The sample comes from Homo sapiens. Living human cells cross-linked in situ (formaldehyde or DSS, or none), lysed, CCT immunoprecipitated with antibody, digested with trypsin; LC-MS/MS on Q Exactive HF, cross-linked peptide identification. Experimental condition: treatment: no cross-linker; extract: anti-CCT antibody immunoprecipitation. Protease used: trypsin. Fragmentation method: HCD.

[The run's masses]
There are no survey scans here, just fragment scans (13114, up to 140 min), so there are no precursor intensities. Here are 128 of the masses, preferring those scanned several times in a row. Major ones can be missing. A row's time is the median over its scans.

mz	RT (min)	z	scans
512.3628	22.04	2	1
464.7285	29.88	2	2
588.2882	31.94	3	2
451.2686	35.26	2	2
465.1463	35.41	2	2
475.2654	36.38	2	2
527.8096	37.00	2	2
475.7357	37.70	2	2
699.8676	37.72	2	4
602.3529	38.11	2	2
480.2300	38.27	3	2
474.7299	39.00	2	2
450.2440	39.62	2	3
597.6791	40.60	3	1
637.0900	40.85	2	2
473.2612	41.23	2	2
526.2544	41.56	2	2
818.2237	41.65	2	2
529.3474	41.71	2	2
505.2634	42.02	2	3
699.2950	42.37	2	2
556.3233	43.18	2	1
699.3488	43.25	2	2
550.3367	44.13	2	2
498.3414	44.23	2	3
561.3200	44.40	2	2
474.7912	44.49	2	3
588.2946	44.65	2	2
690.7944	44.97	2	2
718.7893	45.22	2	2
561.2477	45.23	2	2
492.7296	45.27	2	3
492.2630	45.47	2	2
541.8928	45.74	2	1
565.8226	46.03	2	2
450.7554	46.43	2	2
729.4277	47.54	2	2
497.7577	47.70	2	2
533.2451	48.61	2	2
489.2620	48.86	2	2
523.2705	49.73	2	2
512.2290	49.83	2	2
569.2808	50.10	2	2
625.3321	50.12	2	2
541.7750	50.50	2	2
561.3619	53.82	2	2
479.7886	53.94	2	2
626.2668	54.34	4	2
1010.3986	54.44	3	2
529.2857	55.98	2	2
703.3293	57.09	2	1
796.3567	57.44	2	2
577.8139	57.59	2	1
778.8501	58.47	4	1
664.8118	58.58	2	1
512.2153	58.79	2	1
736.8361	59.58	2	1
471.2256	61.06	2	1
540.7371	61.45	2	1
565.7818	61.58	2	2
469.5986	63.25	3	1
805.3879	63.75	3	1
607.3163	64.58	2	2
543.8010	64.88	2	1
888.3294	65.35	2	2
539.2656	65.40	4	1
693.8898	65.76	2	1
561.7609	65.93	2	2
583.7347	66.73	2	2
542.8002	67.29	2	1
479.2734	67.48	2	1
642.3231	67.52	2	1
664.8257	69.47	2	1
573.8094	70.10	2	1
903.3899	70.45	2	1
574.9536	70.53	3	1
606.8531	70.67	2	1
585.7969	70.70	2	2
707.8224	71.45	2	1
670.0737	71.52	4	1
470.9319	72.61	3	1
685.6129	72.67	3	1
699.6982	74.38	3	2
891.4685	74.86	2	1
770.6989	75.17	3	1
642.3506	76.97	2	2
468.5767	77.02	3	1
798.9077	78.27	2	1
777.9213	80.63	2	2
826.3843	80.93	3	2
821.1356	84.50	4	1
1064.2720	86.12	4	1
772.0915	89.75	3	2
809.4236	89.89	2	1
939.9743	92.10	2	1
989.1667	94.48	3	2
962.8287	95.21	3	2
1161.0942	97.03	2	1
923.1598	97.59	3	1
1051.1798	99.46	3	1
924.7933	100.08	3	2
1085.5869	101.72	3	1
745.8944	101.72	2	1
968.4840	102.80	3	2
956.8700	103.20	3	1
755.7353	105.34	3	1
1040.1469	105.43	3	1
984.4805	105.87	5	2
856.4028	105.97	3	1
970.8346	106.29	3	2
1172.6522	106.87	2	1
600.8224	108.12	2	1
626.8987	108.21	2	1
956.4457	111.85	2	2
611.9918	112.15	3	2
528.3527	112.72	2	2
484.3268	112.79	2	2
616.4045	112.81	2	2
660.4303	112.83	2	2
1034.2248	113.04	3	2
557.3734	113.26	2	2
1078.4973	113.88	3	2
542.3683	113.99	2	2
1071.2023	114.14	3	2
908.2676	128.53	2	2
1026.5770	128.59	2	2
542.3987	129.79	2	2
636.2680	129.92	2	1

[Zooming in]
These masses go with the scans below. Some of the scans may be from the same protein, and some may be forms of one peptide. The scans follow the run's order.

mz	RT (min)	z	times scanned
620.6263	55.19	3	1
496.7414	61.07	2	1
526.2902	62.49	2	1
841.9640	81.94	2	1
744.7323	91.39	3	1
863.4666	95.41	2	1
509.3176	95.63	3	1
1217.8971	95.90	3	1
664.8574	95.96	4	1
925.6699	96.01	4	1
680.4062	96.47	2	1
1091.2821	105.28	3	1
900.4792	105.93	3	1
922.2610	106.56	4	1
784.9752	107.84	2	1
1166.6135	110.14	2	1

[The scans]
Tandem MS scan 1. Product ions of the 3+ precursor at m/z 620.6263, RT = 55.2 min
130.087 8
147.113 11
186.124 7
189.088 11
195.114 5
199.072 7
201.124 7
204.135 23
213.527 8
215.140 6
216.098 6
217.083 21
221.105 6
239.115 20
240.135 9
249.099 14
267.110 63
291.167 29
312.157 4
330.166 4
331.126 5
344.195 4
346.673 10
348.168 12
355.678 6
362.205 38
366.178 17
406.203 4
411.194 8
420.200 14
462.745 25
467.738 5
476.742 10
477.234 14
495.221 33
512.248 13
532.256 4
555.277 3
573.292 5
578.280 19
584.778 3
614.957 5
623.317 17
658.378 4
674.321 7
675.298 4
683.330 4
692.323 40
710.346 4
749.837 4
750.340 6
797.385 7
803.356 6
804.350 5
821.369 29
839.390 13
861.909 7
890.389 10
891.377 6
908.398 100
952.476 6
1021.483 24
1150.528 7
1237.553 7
Interpreted peaks: y1 +K (147.11); y2 +G (204.14); y3 +S (291.17); y4 +A (362.21); y5 +D (477.23); y6 +T (578.28); y7 +N (692.32); y8 +E (821.37); y9 +S (908.40); y10 +I (1021.48); y11 +E (1150.53); y12 +S (1237.55); y13^2 +K (683.33); y15^2 +VE (797.39); y16^2 +E (861.91); b2 +HE (267.11); b3 +V (366.18); b4 +E (495.22); b5 +K (623.32); b6 +S (710.35); b6^2 (355.68); b7 +E (839.39); b7^2 (420.20); b8 +I (952.48); b8^2 (476.74); b10^2 +SE (584.78); b13^2 +NTD (749.84); y1-NH3 (130.09); y2-H2O (186.12); y4-H2O (344.20); y7-NH3 (675.30); y8-H2O (803.36); y9-H2O (890.39); y9-NH3 (891.38); b2-H2O (249.10); b3-H2O (348.17); b6-H2O^2 (346.67); b7-H2O^2 (411.19); b8-H2O^2 (467.74); prec-NH3^3 (614.96); SE-CO internal (189.09); SE-H2O internal (199.07); IS internal (201.12); NT internal (216.10); SE internal (217.08); SEI-H2O internal (312.16); SEI internal (330.17); SEN internal (331.13); b13^2+i (750.34)
Shortlist: {"HEVEKSEISENTDASGK": "near certain"}
Source protein: LIM domain and actin-binding protein 1 (LIMA1, Q9UHB6)

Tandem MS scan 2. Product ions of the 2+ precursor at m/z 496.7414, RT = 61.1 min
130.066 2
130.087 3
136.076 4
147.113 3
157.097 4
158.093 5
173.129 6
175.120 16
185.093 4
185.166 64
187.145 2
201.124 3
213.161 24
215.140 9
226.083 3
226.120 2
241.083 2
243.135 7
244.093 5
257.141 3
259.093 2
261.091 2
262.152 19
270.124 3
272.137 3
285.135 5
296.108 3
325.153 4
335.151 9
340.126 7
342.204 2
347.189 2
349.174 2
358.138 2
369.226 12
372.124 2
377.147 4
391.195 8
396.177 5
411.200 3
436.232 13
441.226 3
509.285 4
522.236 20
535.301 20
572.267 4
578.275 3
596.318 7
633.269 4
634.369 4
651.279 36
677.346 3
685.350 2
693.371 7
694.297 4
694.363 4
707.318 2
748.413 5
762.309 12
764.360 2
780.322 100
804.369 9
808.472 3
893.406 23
Interpreted peaks: y1 +R (175.12); y2 +S (262.15); y3 +E (391.20); y4 +M (522.24); y5 +E (651.28); y6 +E (780.32); y7 +L (893.41); b2 +VL (213.16); b3 +E (342.20); y1-NH3 (158.09); y5-H2O (633.27); y6-H2O (762.31); a2 (185.17); LE-CO internal (215.14); EE-H2O internal (241.08); LE internal (243.14); EE internal (259.09); EM internal (261.09)
Shortlist: {"VLEEMESR": "near certain"}
Source protein: Protein lin-7 homolog C (LIN7C, Q9NUP9)

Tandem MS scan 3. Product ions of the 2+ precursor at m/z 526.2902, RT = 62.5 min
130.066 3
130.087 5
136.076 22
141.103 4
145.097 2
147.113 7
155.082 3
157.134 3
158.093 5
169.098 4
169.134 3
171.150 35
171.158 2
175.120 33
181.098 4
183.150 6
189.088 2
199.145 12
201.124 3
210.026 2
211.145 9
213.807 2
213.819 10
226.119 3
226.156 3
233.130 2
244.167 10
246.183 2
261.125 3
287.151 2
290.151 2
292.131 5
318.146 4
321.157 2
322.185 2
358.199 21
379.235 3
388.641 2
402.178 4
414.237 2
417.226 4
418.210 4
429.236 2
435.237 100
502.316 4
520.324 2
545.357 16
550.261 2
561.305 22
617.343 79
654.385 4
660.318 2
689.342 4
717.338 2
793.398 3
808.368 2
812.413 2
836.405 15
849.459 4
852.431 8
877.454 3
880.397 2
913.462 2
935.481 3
Interpreted peaks: y1 +R (175.12); y3 +PY (435.24); y4 +D (550.26); b2 +VV (199.15); b4 +FR (502.32); b5 +D (617.34); b7 +PY (877.45); y1-NH3 (158.09); y2-NH3 (321.16); y3-H2O (417.23); y3-NH3 (418.21); y5-NH3 (689.34); y6-NH3 (836.41); y7-NH3 (935.48); a2 (171.15); a7 (849.46); PY-CO internal (233.13); PY internal (261.13); imm. Y (136.08)
Shortlist: {"VVFRDPYR": "very likely"}
Source protein: Large ribosomal subunit protein uL2 (RPL8, P62917)

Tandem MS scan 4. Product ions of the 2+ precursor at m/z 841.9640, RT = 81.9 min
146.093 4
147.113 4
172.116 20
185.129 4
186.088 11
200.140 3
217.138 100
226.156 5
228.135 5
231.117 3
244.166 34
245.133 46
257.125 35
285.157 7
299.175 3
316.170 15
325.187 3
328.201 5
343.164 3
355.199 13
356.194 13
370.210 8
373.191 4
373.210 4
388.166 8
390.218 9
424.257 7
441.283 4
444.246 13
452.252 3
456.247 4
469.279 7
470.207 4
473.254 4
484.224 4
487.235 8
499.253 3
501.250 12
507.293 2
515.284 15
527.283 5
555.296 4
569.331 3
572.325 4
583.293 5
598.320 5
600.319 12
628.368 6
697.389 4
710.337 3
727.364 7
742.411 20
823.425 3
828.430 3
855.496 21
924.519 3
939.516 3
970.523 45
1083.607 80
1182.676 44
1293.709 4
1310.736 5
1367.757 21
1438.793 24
Interpreted peaks: y1 +K (147.11); y2 +P (244.17); y3 +E (373.21); y4 +A (444.25); y5 +A (515.28); y6 +L (628.37); y7 +N (742.41); y8 +I (855.50); y9 +D (970.52); y10 +L (1083.61); y11 +V (1182.68); y13 +GQ (1367.76); y14 +A (1438.79); b2 +MI (245.13); b3 +A (316.17); b4 +G (373.19); b5 +Q (501.25); b6 +V (600.32); b8 +LD (828.43); y2-H2O (226.16); y3-H2O (355.20); b5-NH3 (484.22); b6-NH3 (583.29); a2 (217.14); a5 (473.25); a6 (572.33); IA internal (185.13); GQ internal (186.09); QV-CO internal (200.14); QV internal (228.14); AGQ internal (257.13); GQV internal (285.16); DIN internal (343.16); AGQV internal (356.19); IAGQ internal (370.21); QVLD internal (456.25)
Shortlist: {"MIAGQVLDINLAAEPK": "near certain"}
Source protein: Heterogeneous nuclear ribonucleoproteins C1/C2 (HNRNPC, P07910)

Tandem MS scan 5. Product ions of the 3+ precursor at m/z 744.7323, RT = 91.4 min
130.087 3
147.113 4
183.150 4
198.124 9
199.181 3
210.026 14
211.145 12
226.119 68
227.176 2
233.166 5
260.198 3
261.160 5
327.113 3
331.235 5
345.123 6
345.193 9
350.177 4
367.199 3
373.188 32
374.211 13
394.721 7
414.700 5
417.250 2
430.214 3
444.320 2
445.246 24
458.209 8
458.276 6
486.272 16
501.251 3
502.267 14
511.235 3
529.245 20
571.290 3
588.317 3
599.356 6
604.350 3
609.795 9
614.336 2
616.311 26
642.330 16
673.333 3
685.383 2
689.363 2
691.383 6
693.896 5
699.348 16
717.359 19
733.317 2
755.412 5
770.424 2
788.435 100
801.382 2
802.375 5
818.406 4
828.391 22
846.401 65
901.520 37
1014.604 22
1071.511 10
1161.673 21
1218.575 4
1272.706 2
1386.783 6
Interpreted peaks: y1 +K (147.11); y2 +I (260.20); y8 (901.52); y9 +L (1014.60); y10 +F (1161.67); b9 (1071.51); b10 +F (1218.58); y1-NH3 (130.09); y11-NH3 (1272.71)
Shortlist: {"[+57.0215]-ELLAVAC[+57.0215]EQFLGKNVQDIK": "long shot"}
Source protein: Flotillin-2 (FLOT2, Q14254), if the peptide is right

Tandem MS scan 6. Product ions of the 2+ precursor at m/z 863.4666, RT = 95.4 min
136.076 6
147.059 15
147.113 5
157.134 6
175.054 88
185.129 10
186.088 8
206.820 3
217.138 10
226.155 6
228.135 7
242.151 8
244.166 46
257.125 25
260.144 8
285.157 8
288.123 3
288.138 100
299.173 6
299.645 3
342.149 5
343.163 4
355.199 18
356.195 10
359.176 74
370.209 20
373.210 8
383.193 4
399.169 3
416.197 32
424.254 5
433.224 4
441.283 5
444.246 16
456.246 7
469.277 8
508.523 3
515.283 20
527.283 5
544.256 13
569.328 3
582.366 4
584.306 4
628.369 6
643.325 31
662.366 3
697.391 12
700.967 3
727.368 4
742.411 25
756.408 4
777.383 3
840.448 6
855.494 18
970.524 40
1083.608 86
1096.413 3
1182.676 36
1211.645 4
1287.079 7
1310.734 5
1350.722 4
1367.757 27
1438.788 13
Compared with scan 4, the neutral mass is about 43.01 Da heavier. The peaks in common include scan 4's y6, y7, y8, y9, y10, y11, y13 and y14. Shifted by that mass: that scan's b2 to 288.14, b3 to 359.18, b4 to 416.20, b5 to 544.26, b6 to 643.33.
Interpreted peaks: y1 +K (147.11); y2 +P (244.17); y3 +E (373.21); y4 +A (444.25); y5 +A (515.28); y6 +L (628.37); y7 +N (742.41); y8 +I (855.49); y9 +D (970.52); y10 +L (1083.61); y11 +V (1182.68); y12 +Q (1310.73); y13 +G (1367.76); y14 +A (1438.79); b1 +[+43.0058]-M (175.05); b2 +I (288.14); b3 +A (359.18); b4 +G (416.20); b5 +Q (544.26); b6 +V (643.33); b7 +L (756.41); b11 (1211.65); y2-H2O (226.16); y3-H2O (355.20); y13-NH3 (1350.72); a1 (147.06); a2 (260.14); IA-CO internal (157.13); IA internal (185.13); GQ internal (186.09); QV internal (228.14); IAG internal (242.15); AGQ internal (257.13); GQV internal (285.16); NLA internal (299.17); DIN internal (343.16); AGQV internal (356.20); IAGQ internal (370.21); QVLD internal (456.25)
Shortlist: {"[+43.0058]-MIAGQVLDINLAAEPK": "very likely"}
Source protein: Heterogeneous nuclear ribonucleoproteins C1/C2 (HNRNPC, P07910)

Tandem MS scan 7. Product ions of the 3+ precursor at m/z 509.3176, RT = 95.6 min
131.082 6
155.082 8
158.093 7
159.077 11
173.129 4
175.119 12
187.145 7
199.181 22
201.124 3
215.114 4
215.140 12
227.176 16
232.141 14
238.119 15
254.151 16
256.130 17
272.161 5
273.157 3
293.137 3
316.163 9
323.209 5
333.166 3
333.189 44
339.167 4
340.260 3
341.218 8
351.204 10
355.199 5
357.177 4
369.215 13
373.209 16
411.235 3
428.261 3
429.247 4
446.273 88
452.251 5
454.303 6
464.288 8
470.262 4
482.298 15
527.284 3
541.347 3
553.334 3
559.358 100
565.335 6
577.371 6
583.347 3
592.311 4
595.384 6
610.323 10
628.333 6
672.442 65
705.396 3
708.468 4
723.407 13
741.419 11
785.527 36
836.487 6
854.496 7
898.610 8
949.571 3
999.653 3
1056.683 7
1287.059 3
Interpreted peaks: y1 +R (175.12); y2 +G (232.14); y3 +T (333.19); y4 +L (446.27); y5 +I (559.36); y6 +I (672.44); y7 +L (785.53); y8 +I (898.61); y9 +T (999.65); y10 +G (1056.68); y11^2 +P (577.37); b2 +AS (159.08); b3 +I (272.16); b4 +T (373.21); b5 +P (470.26); b6 +G (527.28); b7 +T (628.33); b8 +I (741.42); b9 +L (854.50); y1-NH3 (158.09); y2-NH3 (215.11); y3-NH3 (316.16); y4-H2O (428.26); y4-NH3 (429.25); y5-H2O (541.35); b3-H2O (254.15); b4-H2O (355.20); b5-H2O (452.25); b7-H2O (610.32); b8-H2O (723.41); b9-H2O (836.49); b10-H2O (949.57); a2 (131.08); PG internal (155.08); SI-CO internal (173.13); IT-CO internal (187.15); IL-CO internal (199.18); SI internal (201.12); IT internal (215.14); IL internal (227.18); TPG-H2O internal (238.12); TPG internal (256.13); ILI internal (340.26); TPGT internal (357.18); ITPG internal (369.22); PGTIL internal (482.30); PGTILI internal (595.38)
Shortlist: {"ASITPGTILIILTGR": "near certain"}
Source protein: Large ribosomal subunit protein eL6 (RPL6, Q02878)

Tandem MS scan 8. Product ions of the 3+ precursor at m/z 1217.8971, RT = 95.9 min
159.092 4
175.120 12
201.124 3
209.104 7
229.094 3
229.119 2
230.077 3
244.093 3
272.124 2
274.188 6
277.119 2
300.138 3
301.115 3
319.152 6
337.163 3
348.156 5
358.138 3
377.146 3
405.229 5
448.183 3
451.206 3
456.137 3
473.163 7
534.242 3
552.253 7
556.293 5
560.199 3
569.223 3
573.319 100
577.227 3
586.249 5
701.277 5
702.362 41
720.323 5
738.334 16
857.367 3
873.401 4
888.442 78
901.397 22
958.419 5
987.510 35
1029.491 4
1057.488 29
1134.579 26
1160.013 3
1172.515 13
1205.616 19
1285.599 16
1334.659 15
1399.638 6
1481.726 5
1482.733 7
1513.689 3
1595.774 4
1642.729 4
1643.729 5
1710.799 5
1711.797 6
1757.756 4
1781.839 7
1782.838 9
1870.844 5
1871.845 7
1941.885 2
Interpreted peaks: y1 +R (175.12); y2 +V (274.19); y3 +M (405.23); y5 +PA (573.32); y6 +E (702.36); y7 +W (888.44); y8 +V (987.51); y9 +F (1134.58); y10 +A (1205.62); y11 +E (1334.66); y12 +F (1481.73); y13 +N (1595.77); y14 +D (1710.80); y15 +A (1781.84); b2 +HA (209.10); b3 +Q (337.16); b5 +GG (451.21); b6 +T (552.25); b7 +W (738.33); b8 +Y (901.40); b9 +G (958.42); b10 +V (1057.49); b11 +D (1172.52); b12 +I (1285.60); b13 +N (1399.64); b14 +N (1513.69); b15 +E (1642.73); b16 +D (1757.76); b17 +I (1870.84); b18 +A (1941.89); y5-NH3 (556.29); b3-H2O (319.15); b6-H2O (534.24); b7-H2O (720.32); a8 (873.40); a10 (1029.49); DI-CO internal (201.12); NN internal (229.09); DI internal (229.12); DN internal (230.08); NE internal (244.09); GVD internal (272.12); FE internal (277.12); PAM internal (300.14); ADN internal (301.12); FEA internal (348.16); NNE internal (358.14); DNF internal (377.15); ADNF internal (448.18); NNED internal (473.16); imm. W (159.09); y12+i (1482.73); b15+i (1643.73); y14+i (1711.80); y15+i (1782.84); b17+i (1871.85)
Shortlist: {"HAQGGTWYGVDINNEDIADNFEAFVWEPAMVR": "near certain"}
Source protein: T-complex protein 1 subunit eta (CCT7, Q99832)

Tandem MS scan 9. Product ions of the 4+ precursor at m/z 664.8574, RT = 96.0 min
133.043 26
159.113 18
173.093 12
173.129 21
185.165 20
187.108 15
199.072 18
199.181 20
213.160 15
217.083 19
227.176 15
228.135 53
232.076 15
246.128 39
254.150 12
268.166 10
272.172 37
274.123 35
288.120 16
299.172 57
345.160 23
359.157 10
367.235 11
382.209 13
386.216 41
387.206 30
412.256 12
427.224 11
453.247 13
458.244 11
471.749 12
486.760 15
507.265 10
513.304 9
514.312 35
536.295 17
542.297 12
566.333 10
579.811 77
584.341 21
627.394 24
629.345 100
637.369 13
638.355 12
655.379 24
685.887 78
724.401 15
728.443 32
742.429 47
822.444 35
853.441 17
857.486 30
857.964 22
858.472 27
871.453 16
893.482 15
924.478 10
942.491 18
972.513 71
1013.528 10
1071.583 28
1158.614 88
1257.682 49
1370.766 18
Interpreted peaks: y2 +PR (272.17); y3 +N (386.22); y4 +K (514.31); y5 +I (627.39); y6 +T (728.44); y7 +E (857.49); y8 +D (972.51); y8^2 (486.76); y9 +V (1071.58); y9^2 (536.30); y10 +S (1158.61); y10^2 (579.81); y11 +V (1257.68); y11^2 (629.35); y12 +I (1370.77); y12^2 (685.89); y13^2 +L (742.43); y14^2 +C[+57.0215] (822.44); y15^2 +A (857.96); y16^2 +A (893.48); b2 +IN (228.14); b3 +A (299.17); b4 +L (412.26); b5 +T (513.30); b6 +A (584.34); b7 +A (655.38); b9 +SE (871.45); b10 +A (942.49); b11 +A (1013.53); b6-H2O (566.33); b7-H2O (637.37); b7-NH3 (638.36); b8-H2O (724.40); b9-H2O (853.44); b10-H2O (924.48); VS-CO internal (159.11); TA internal (173.09); IV-CO internal (185.17); VS internal (187.11); SE-H2O internal (199.07); LI-CO internal (199.18); IV internal (213.16); SE internal (217.08); LI internal (227.18); AC[+57.0215] internal (232.08); C[+57.0215]L-CO internal (246.13); C[+57.0215]L internal (274.12); ASE internal (288.12); AC[+57.0215]L internal (345.16); AASE internal (359.16); C[+57.0215]LI internal (387.21); AC[+57.0215]LI internal (458.24); imm. C(cam) (133.04); y15^2+i (858.47)
Shortlist: {"INALTAASEAAC[+57.0215]LIVSVDETIKNPR": "near certain"}
Source protein: T-complex protein 1 subunit eta (CCT7, Q99832)

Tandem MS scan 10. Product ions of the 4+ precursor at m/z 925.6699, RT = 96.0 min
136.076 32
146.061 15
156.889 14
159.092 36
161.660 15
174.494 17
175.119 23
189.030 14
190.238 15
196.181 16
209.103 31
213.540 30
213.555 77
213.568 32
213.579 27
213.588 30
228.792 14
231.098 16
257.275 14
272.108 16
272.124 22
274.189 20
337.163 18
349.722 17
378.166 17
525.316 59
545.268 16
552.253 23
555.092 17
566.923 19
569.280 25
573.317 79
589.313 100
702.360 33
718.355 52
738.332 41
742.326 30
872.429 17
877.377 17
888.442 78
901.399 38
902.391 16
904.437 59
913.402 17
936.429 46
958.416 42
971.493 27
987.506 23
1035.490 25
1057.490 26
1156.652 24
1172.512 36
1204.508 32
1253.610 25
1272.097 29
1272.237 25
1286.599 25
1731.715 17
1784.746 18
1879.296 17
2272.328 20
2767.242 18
Interpreted peaks: y1 +R (175.12); y2 +V (274.19); y5 +PAM[+15.9949] (589.31); y6 +E (718.36); y7 +W[+31.9898] (936.43); y8 +V (1035.49); y10 +AF (1253.61); b2 +HA (209.10); b3 +Q (337.16); b6 +GGT (552.25); b7 +W (738.33); b8 +Y (901.40); b9 +G (958.42); b10 +V (1057.49); b11 +D (1172.51); y5-CH4SO (525.32); y7-CH4SO (872.43); y8-CH4SO (971.49); GVD internal (272.12); imm. Y (136.08); imm. W (159.09)
Shortlist: {"HAQGGTWYGVDINNEDIADNFEAFVW[+31.9898]EPAM[+15.9949]VR": "toss-up"}
Source protein: T-complex protein 1 subunit eta (CCT7, Q99832), if the peptide is right

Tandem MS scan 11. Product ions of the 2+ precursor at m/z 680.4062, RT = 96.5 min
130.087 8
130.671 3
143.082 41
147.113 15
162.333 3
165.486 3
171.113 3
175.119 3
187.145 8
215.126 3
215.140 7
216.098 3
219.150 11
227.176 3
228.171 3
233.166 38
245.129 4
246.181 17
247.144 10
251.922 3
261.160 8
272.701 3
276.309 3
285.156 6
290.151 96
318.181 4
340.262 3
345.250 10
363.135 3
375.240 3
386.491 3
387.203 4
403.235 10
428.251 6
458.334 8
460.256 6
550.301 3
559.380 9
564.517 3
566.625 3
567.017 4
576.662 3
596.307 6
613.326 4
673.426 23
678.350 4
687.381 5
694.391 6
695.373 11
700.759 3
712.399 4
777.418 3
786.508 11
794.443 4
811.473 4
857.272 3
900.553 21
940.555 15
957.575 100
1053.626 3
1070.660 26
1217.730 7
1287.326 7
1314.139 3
Interpreted peaks: y1 +K (147.11); y2 +V (246.18); y3 +V (345.25); y4 +L (458.33); y5 +T (559.38); y6 +N (673.43); y7 +L (786.51); y8 +N (900.55); y9 +G (957.58); y10 +I (1070.66); y11 +F (1217.73); b1 +[+43.0058]-V (143.08); b2 +F (290.15); b3 +I (403.24); b4 +G (460.26); b6 +NL (687.38); y1-NH3 (130.09); y2-H2O (228.17); y9-NH3 (940.56); y10-NH3 (1053.63); a3 (375.24); IG internal (171.11); TL-CO internal (187.15); TL internal (215.14); NT internal (216.10); FI-CO internal (233.17); FI internal (261.16); IGN internal (285.16); FIG internal (318.18); NTLV internal (428.25)
Shortlist: {"[+43.0058]-VFIGNLNTLVVK": "very likely"}
Source protein: Heterogeneous nuclear ribonucleoproteins C1/C2 (HNRNPC, P07910) (or a close relative)

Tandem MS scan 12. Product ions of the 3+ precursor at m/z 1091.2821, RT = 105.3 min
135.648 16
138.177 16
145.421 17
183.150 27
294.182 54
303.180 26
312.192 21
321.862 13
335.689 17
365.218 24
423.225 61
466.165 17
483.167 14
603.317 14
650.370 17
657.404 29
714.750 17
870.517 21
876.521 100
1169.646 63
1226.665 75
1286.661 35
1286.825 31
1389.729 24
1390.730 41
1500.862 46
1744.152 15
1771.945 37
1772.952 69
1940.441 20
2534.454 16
Interpreted peaks: y7 (657.40); y10 +AAA (870.52); y13 +PMA (1169.65); y14 +G (1226.67); y15 +Y (1389.73); y19 (1771.95); b3 +TPL (312.19); b9 (876.52); b15 (1500.86); b3-H2O (294.18); PLTAYG internal (603.32); y19+i (1772.95)
Shortlist: {"TPLPSAPVLPELTAIPLTAYGPMAAAAAAAAVVR": "toss-up"}
Source protein: RNA-binding protein Musashi homolog 1 (MSI1, O43347), if the peptide is right

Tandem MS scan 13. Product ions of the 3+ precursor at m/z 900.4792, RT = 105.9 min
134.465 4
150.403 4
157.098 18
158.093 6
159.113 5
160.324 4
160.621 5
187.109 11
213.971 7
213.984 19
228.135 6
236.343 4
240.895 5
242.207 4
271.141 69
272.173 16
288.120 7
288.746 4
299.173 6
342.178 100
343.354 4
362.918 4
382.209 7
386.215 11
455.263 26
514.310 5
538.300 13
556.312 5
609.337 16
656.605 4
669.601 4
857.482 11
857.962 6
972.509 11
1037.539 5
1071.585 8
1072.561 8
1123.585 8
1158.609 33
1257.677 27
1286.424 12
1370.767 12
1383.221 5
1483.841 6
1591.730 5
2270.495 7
Against scan 9, this peptide measures about 43.02 Da heavier. Recurring here: scan 9's y4, y7, y8, y9, y10, y11, y12 and y15^2. Shifted by that mass: scan 9's b3 to 342.18, b4 to 455.26, b5 to 556.31.
Interpreted peaks: y2 +PR (272.17); y3 +N (386.22); y4 +K (514.31); y7 +ETI (857.48); y8 +D (972.51); y9 +V (1071.59); y10 +S (1158.61); y11 +V (1257.68); y12 +I (1370.77); y13 +L (1483.84); y15^2 +AC[+57.0215] (857.96); y20^2 (1072.56); b1 +[+43.0058]-I (157.10); b2 +N (271.14); b3 +A (342.18); b4 +L (455.26); b5 +T (556.31); y1-NH3 (158.09); b5-H2O (538.30); b6-H2O (609.34); VS-CO internal (159.11); VS internal (187.11); ASE internal (288.12); NAL internal (299.17)
Shortlist: {"[+43.0058]-INALTAASEAAC[+57.0215]LIVSVDETIKNPR": "very likely"}
Source protein: T-complex protein 1 subunit eta (CCT7, Q99832)

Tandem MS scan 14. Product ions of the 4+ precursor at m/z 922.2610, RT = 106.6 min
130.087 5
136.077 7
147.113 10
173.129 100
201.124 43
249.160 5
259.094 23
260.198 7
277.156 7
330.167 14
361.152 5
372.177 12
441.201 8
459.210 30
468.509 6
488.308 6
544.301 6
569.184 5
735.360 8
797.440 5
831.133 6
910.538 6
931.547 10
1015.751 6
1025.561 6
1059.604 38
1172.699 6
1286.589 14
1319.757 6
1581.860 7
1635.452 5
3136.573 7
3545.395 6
Interpreted peaks: y1 +K (147.11); y2 +L (260.20); y4 +EV (488.31); y8 (931.55); y10 +GA (1059.60); y11 +L (1172.70); y12 +F (1319.76); y14 +DF (1581.86); y22^3 (831.13); b2 +SL (201.12); b3 +E (330.17); b4 +E (459.21); b6 +IY (735.36); y1-NH3 (130.09); b4-H2O (441.20); a2 (173.13); IY-CO internal (249.16); EE internal (259.09); IY internal (277.16); LEE internal (372.18); imm. Y (136.08)
Shortlist: {"SLEEIYLFSLPIKESEIIDFFLGASLKDEVLK": "very likely"}
Source protein: Small ribosomal subunit protein uS5 (RPS2, P15880)

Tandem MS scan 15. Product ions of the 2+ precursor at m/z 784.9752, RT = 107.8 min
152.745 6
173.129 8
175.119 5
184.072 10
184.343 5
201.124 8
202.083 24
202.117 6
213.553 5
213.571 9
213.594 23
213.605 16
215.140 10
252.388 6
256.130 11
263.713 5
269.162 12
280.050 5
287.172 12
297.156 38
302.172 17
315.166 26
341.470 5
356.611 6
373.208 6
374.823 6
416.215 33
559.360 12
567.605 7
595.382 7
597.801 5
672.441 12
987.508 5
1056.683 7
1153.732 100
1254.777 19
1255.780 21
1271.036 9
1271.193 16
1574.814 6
Relative to scan 7, the neutral mass is about 43.00 Da heavier. Shared peaks include that scan's y1, y5, y6 and y10. Moved by the same mass: scan 7's b2 to 202.08, b3 to 315.17, b4 to 416.22.
Interpreted peaks: y1 +R (175.12); y5 (559.36); y6 +I (672.44); y10 (1056.68); y11 +P (1153.73); y12 +T (1254.78); b2 +[+43.0058]-AS (202.08); b3 +I (315.17); b4 +T (416.22); b2-H2O (184.07); b3-H2O (297.16); a3 (287.17); SI-CO internal (173.13); SI internal (201.12); IT internal (215.14); TPG internal (256.13); SIT internal (302.17); PGTILI internal (595.38); y12+i (1255.78)
Shortlist: {"[+43.0058]-ASITPGTILIILTGR": "very likely"}
Source protein: Large ribosomal subunit protein eL6 (RPL6, Q02878)

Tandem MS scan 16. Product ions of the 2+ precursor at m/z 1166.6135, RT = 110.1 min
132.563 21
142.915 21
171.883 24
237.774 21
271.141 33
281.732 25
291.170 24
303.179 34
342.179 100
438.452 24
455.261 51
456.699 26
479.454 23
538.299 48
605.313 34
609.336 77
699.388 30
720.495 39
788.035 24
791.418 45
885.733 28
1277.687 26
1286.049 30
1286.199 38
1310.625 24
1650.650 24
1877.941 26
Interpreted peaks: y5 (605.31); y7 +SV (791.42); y18 (1877.94); b2 +[+43.0058]-IN (271.14); b3 +A (342.18); b4 +L (455.26); b5-H2O (538.30); b6-H2O (609.34)
Shortlist: {"[+43.0058]-INALTAASEAAC[+57.0215]LIVSVDETIK": "toss-up"}
Source protein: T-complex protein 1 subunit eta (CCT7, Q99832), if the peptide is right

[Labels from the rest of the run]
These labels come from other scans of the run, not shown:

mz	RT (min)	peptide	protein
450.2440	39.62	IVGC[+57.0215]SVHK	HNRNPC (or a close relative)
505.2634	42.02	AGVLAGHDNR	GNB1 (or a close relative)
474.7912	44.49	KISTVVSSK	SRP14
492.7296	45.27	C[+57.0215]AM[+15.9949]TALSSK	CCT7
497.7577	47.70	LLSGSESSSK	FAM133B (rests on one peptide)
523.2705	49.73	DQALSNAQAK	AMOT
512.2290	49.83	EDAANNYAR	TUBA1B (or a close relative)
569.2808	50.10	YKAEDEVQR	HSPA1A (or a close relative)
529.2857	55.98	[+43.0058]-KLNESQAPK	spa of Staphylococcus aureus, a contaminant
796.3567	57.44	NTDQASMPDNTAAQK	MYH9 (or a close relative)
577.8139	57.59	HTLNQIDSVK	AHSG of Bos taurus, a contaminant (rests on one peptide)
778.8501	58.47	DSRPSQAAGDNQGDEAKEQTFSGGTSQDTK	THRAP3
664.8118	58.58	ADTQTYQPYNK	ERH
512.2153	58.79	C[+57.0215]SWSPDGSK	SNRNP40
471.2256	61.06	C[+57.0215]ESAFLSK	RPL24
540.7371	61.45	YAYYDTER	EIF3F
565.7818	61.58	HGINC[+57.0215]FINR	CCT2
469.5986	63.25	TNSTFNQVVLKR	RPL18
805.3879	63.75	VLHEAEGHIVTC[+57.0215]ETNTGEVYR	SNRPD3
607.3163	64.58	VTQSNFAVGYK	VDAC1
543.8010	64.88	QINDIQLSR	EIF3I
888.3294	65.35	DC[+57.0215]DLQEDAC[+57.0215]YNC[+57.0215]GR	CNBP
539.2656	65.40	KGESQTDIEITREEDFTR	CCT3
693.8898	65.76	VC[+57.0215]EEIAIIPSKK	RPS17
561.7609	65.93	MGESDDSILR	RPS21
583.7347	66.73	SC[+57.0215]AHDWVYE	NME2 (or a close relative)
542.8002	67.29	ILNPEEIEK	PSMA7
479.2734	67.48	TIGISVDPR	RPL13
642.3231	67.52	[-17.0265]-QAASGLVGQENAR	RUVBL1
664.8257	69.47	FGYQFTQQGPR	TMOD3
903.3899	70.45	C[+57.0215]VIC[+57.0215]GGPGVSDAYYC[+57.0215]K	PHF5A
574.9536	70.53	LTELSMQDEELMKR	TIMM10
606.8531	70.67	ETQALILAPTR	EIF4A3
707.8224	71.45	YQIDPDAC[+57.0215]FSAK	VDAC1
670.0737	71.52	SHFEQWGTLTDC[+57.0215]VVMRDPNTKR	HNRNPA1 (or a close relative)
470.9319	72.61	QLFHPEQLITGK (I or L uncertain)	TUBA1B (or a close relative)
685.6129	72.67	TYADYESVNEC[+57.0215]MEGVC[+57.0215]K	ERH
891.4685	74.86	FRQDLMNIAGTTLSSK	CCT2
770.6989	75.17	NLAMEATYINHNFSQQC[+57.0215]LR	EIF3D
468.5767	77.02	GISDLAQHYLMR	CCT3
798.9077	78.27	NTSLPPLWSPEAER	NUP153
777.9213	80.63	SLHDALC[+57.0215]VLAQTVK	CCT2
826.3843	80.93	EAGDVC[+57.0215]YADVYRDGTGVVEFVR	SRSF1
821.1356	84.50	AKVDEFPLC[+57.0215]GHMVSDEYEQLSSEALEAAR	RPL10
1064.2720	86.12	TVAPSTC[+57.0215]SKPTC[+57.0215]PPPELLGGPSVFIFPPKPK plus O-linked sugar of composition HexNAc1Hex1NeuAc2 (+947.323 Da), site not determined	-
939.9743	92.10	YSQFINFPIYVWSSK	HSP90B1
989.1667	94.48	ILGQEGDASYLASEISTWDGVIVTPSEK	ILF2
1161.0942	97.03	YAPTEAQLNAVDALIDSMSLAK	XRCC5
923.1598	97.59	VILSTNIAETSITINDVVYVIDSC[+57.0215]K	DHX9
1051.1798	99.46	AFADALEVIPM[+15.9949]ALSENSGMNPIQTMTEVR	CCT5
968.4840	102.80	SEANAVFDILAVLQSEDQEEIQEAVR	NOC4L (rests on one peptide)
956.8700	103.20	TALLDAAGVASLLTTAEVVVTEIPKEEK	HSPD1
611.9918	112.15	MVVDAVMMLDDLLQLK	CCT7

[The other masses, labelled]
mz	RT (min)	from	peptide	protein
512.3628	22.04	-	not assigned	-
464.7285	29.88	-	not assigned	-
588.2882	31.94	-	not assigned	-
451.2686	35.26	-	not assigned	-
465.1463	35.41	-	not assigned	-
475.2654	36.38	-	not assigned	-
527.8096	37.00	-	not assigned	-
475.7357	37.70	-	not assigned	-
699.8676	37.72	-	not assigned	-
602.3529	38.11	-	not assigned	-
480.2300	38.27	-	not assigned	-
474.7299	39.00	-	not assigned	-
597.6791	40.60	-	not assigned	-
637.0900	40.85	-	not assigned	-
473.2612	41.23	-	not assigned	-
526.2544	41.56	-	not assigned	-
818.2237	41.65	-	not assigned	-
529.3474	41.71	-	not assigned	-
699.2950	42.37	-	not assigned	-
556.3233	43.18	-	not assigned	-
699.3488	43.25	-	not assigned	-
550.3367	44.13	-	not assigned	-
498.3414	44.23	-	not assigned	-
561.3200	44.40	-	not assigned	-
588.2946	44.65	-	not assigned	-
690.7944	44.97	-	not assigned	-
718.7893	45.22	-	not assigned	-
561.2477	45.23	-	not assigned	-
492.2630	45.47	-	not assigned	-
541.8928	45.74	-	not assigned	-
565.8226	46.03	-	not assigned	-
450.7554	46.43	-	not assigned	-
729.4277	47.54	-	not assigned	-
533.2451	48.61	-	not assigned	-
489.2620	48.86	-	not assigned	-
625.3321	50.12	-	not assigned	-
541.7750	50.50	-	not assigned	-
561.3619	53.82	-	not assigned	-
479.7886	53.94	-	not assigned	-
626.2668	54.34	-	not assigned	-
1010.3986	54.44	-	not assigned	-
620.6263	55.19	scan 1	HEVEKSEISENTDASGK	LIMA1
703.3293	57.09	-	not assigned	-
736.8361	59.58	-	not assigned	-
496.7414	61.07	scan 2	VLEEMESR	LIN7C
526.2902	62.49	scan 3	VVFRDPYR	RPL8
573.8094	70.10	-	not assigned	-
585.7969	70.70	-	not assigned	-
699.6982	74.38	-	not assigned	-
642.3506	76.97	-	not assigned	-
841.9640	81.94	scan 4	MIAGQVLDINLAAEPK	HNRNPC
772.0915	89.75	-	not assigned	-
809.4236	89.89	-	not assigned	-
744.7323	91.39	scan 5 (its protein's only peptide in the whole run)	[+57.0215]-ELLAVAC[+57.0215]EQFLGKNVQDIK (only a guess)	FLOT2, if the peptide is right (rests on one peptide)
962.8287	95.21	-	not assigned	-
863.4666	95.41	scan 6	[+43.0058]-MIAGQVLDINLAAEPK	HNRNPC
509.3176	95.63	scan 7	ASITPGTILIILTGR	RPL6
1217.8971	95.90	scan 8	HAQGGTWYGVDINNEDIADNFEAFVWEPAMVR	CCT7
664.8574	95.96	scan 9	INALTAASEAAC[+57.0215]LIVSVDETIKNPR	CCT7
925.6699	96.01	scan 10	HAQGGTWYGVDINNEDIADNFEAFVW[+31.9898]EPAM[+15.9949]VR (only a guess)	CCT7, if the peptide is right
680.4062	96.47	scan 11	[+43.0058]-VFIGNLNTLVVK	HNRNPC (or a close relative)
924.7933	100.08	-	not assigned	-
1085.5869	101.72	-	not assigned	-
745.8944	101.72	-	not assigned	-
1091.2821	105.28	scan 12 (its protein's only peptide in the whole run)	TPLPSAPVLPELTAIPLTAYGPMAAAAAAAAVVR (uncertain)	MSI1, if the peptide is right (rests on one peptide)
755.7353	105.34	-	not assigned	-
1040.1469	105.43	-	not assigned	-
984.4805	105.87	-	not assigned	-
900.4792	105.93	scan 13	[+43.0058]-INALTAASEAAC[+57.0215]LIVSVDETIKNPR	CCT7
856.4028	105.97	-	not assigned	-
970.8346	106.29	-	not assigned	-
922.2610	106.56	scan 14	SLEEIYLFSLPIKESEIIDFFLGASLKDEVLK	RPS2
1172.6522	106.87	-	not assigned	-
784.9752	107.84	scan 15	[+43.0058]-ASITPGTILIILTGR	RPL6
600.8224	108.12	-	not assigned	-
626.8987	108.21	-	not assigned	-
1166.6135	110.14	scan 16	[+43.0058]-INALTAASEAAC[+57.0215]LIVSVDETIK (only a guess)	CCT7, if the peptide is right
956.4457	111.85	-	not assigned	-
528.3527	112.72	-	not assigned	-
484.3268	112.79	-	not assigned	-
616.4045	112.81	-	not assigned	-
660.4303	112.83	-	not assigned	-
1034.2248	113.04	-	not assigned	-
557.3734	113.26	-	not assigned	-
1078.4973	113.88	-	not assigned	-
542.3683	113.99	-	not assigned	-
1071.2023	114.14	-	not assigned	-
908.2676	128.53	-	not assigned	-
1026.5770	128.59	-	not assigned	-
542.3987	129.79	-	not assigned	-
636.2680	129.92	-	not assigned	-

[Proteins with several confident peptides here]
- Scans 4, 6 and 11: 2 peptides of Heterogeneous nuclear ribonucleoproteins C1/C2 (HNRNPC, P07910). These scans cover residues 18-29 and 74-89 of its 306 residues. 1 of the peptides could also come from a close relative.
- Scans 8, 9 and 13: 2 peptides of T-complex protein 1 subunit eta (CCT7, Q99832). These scans cover residues 468-524 of its 543 residues. Scans 10 and 16 may belong here too.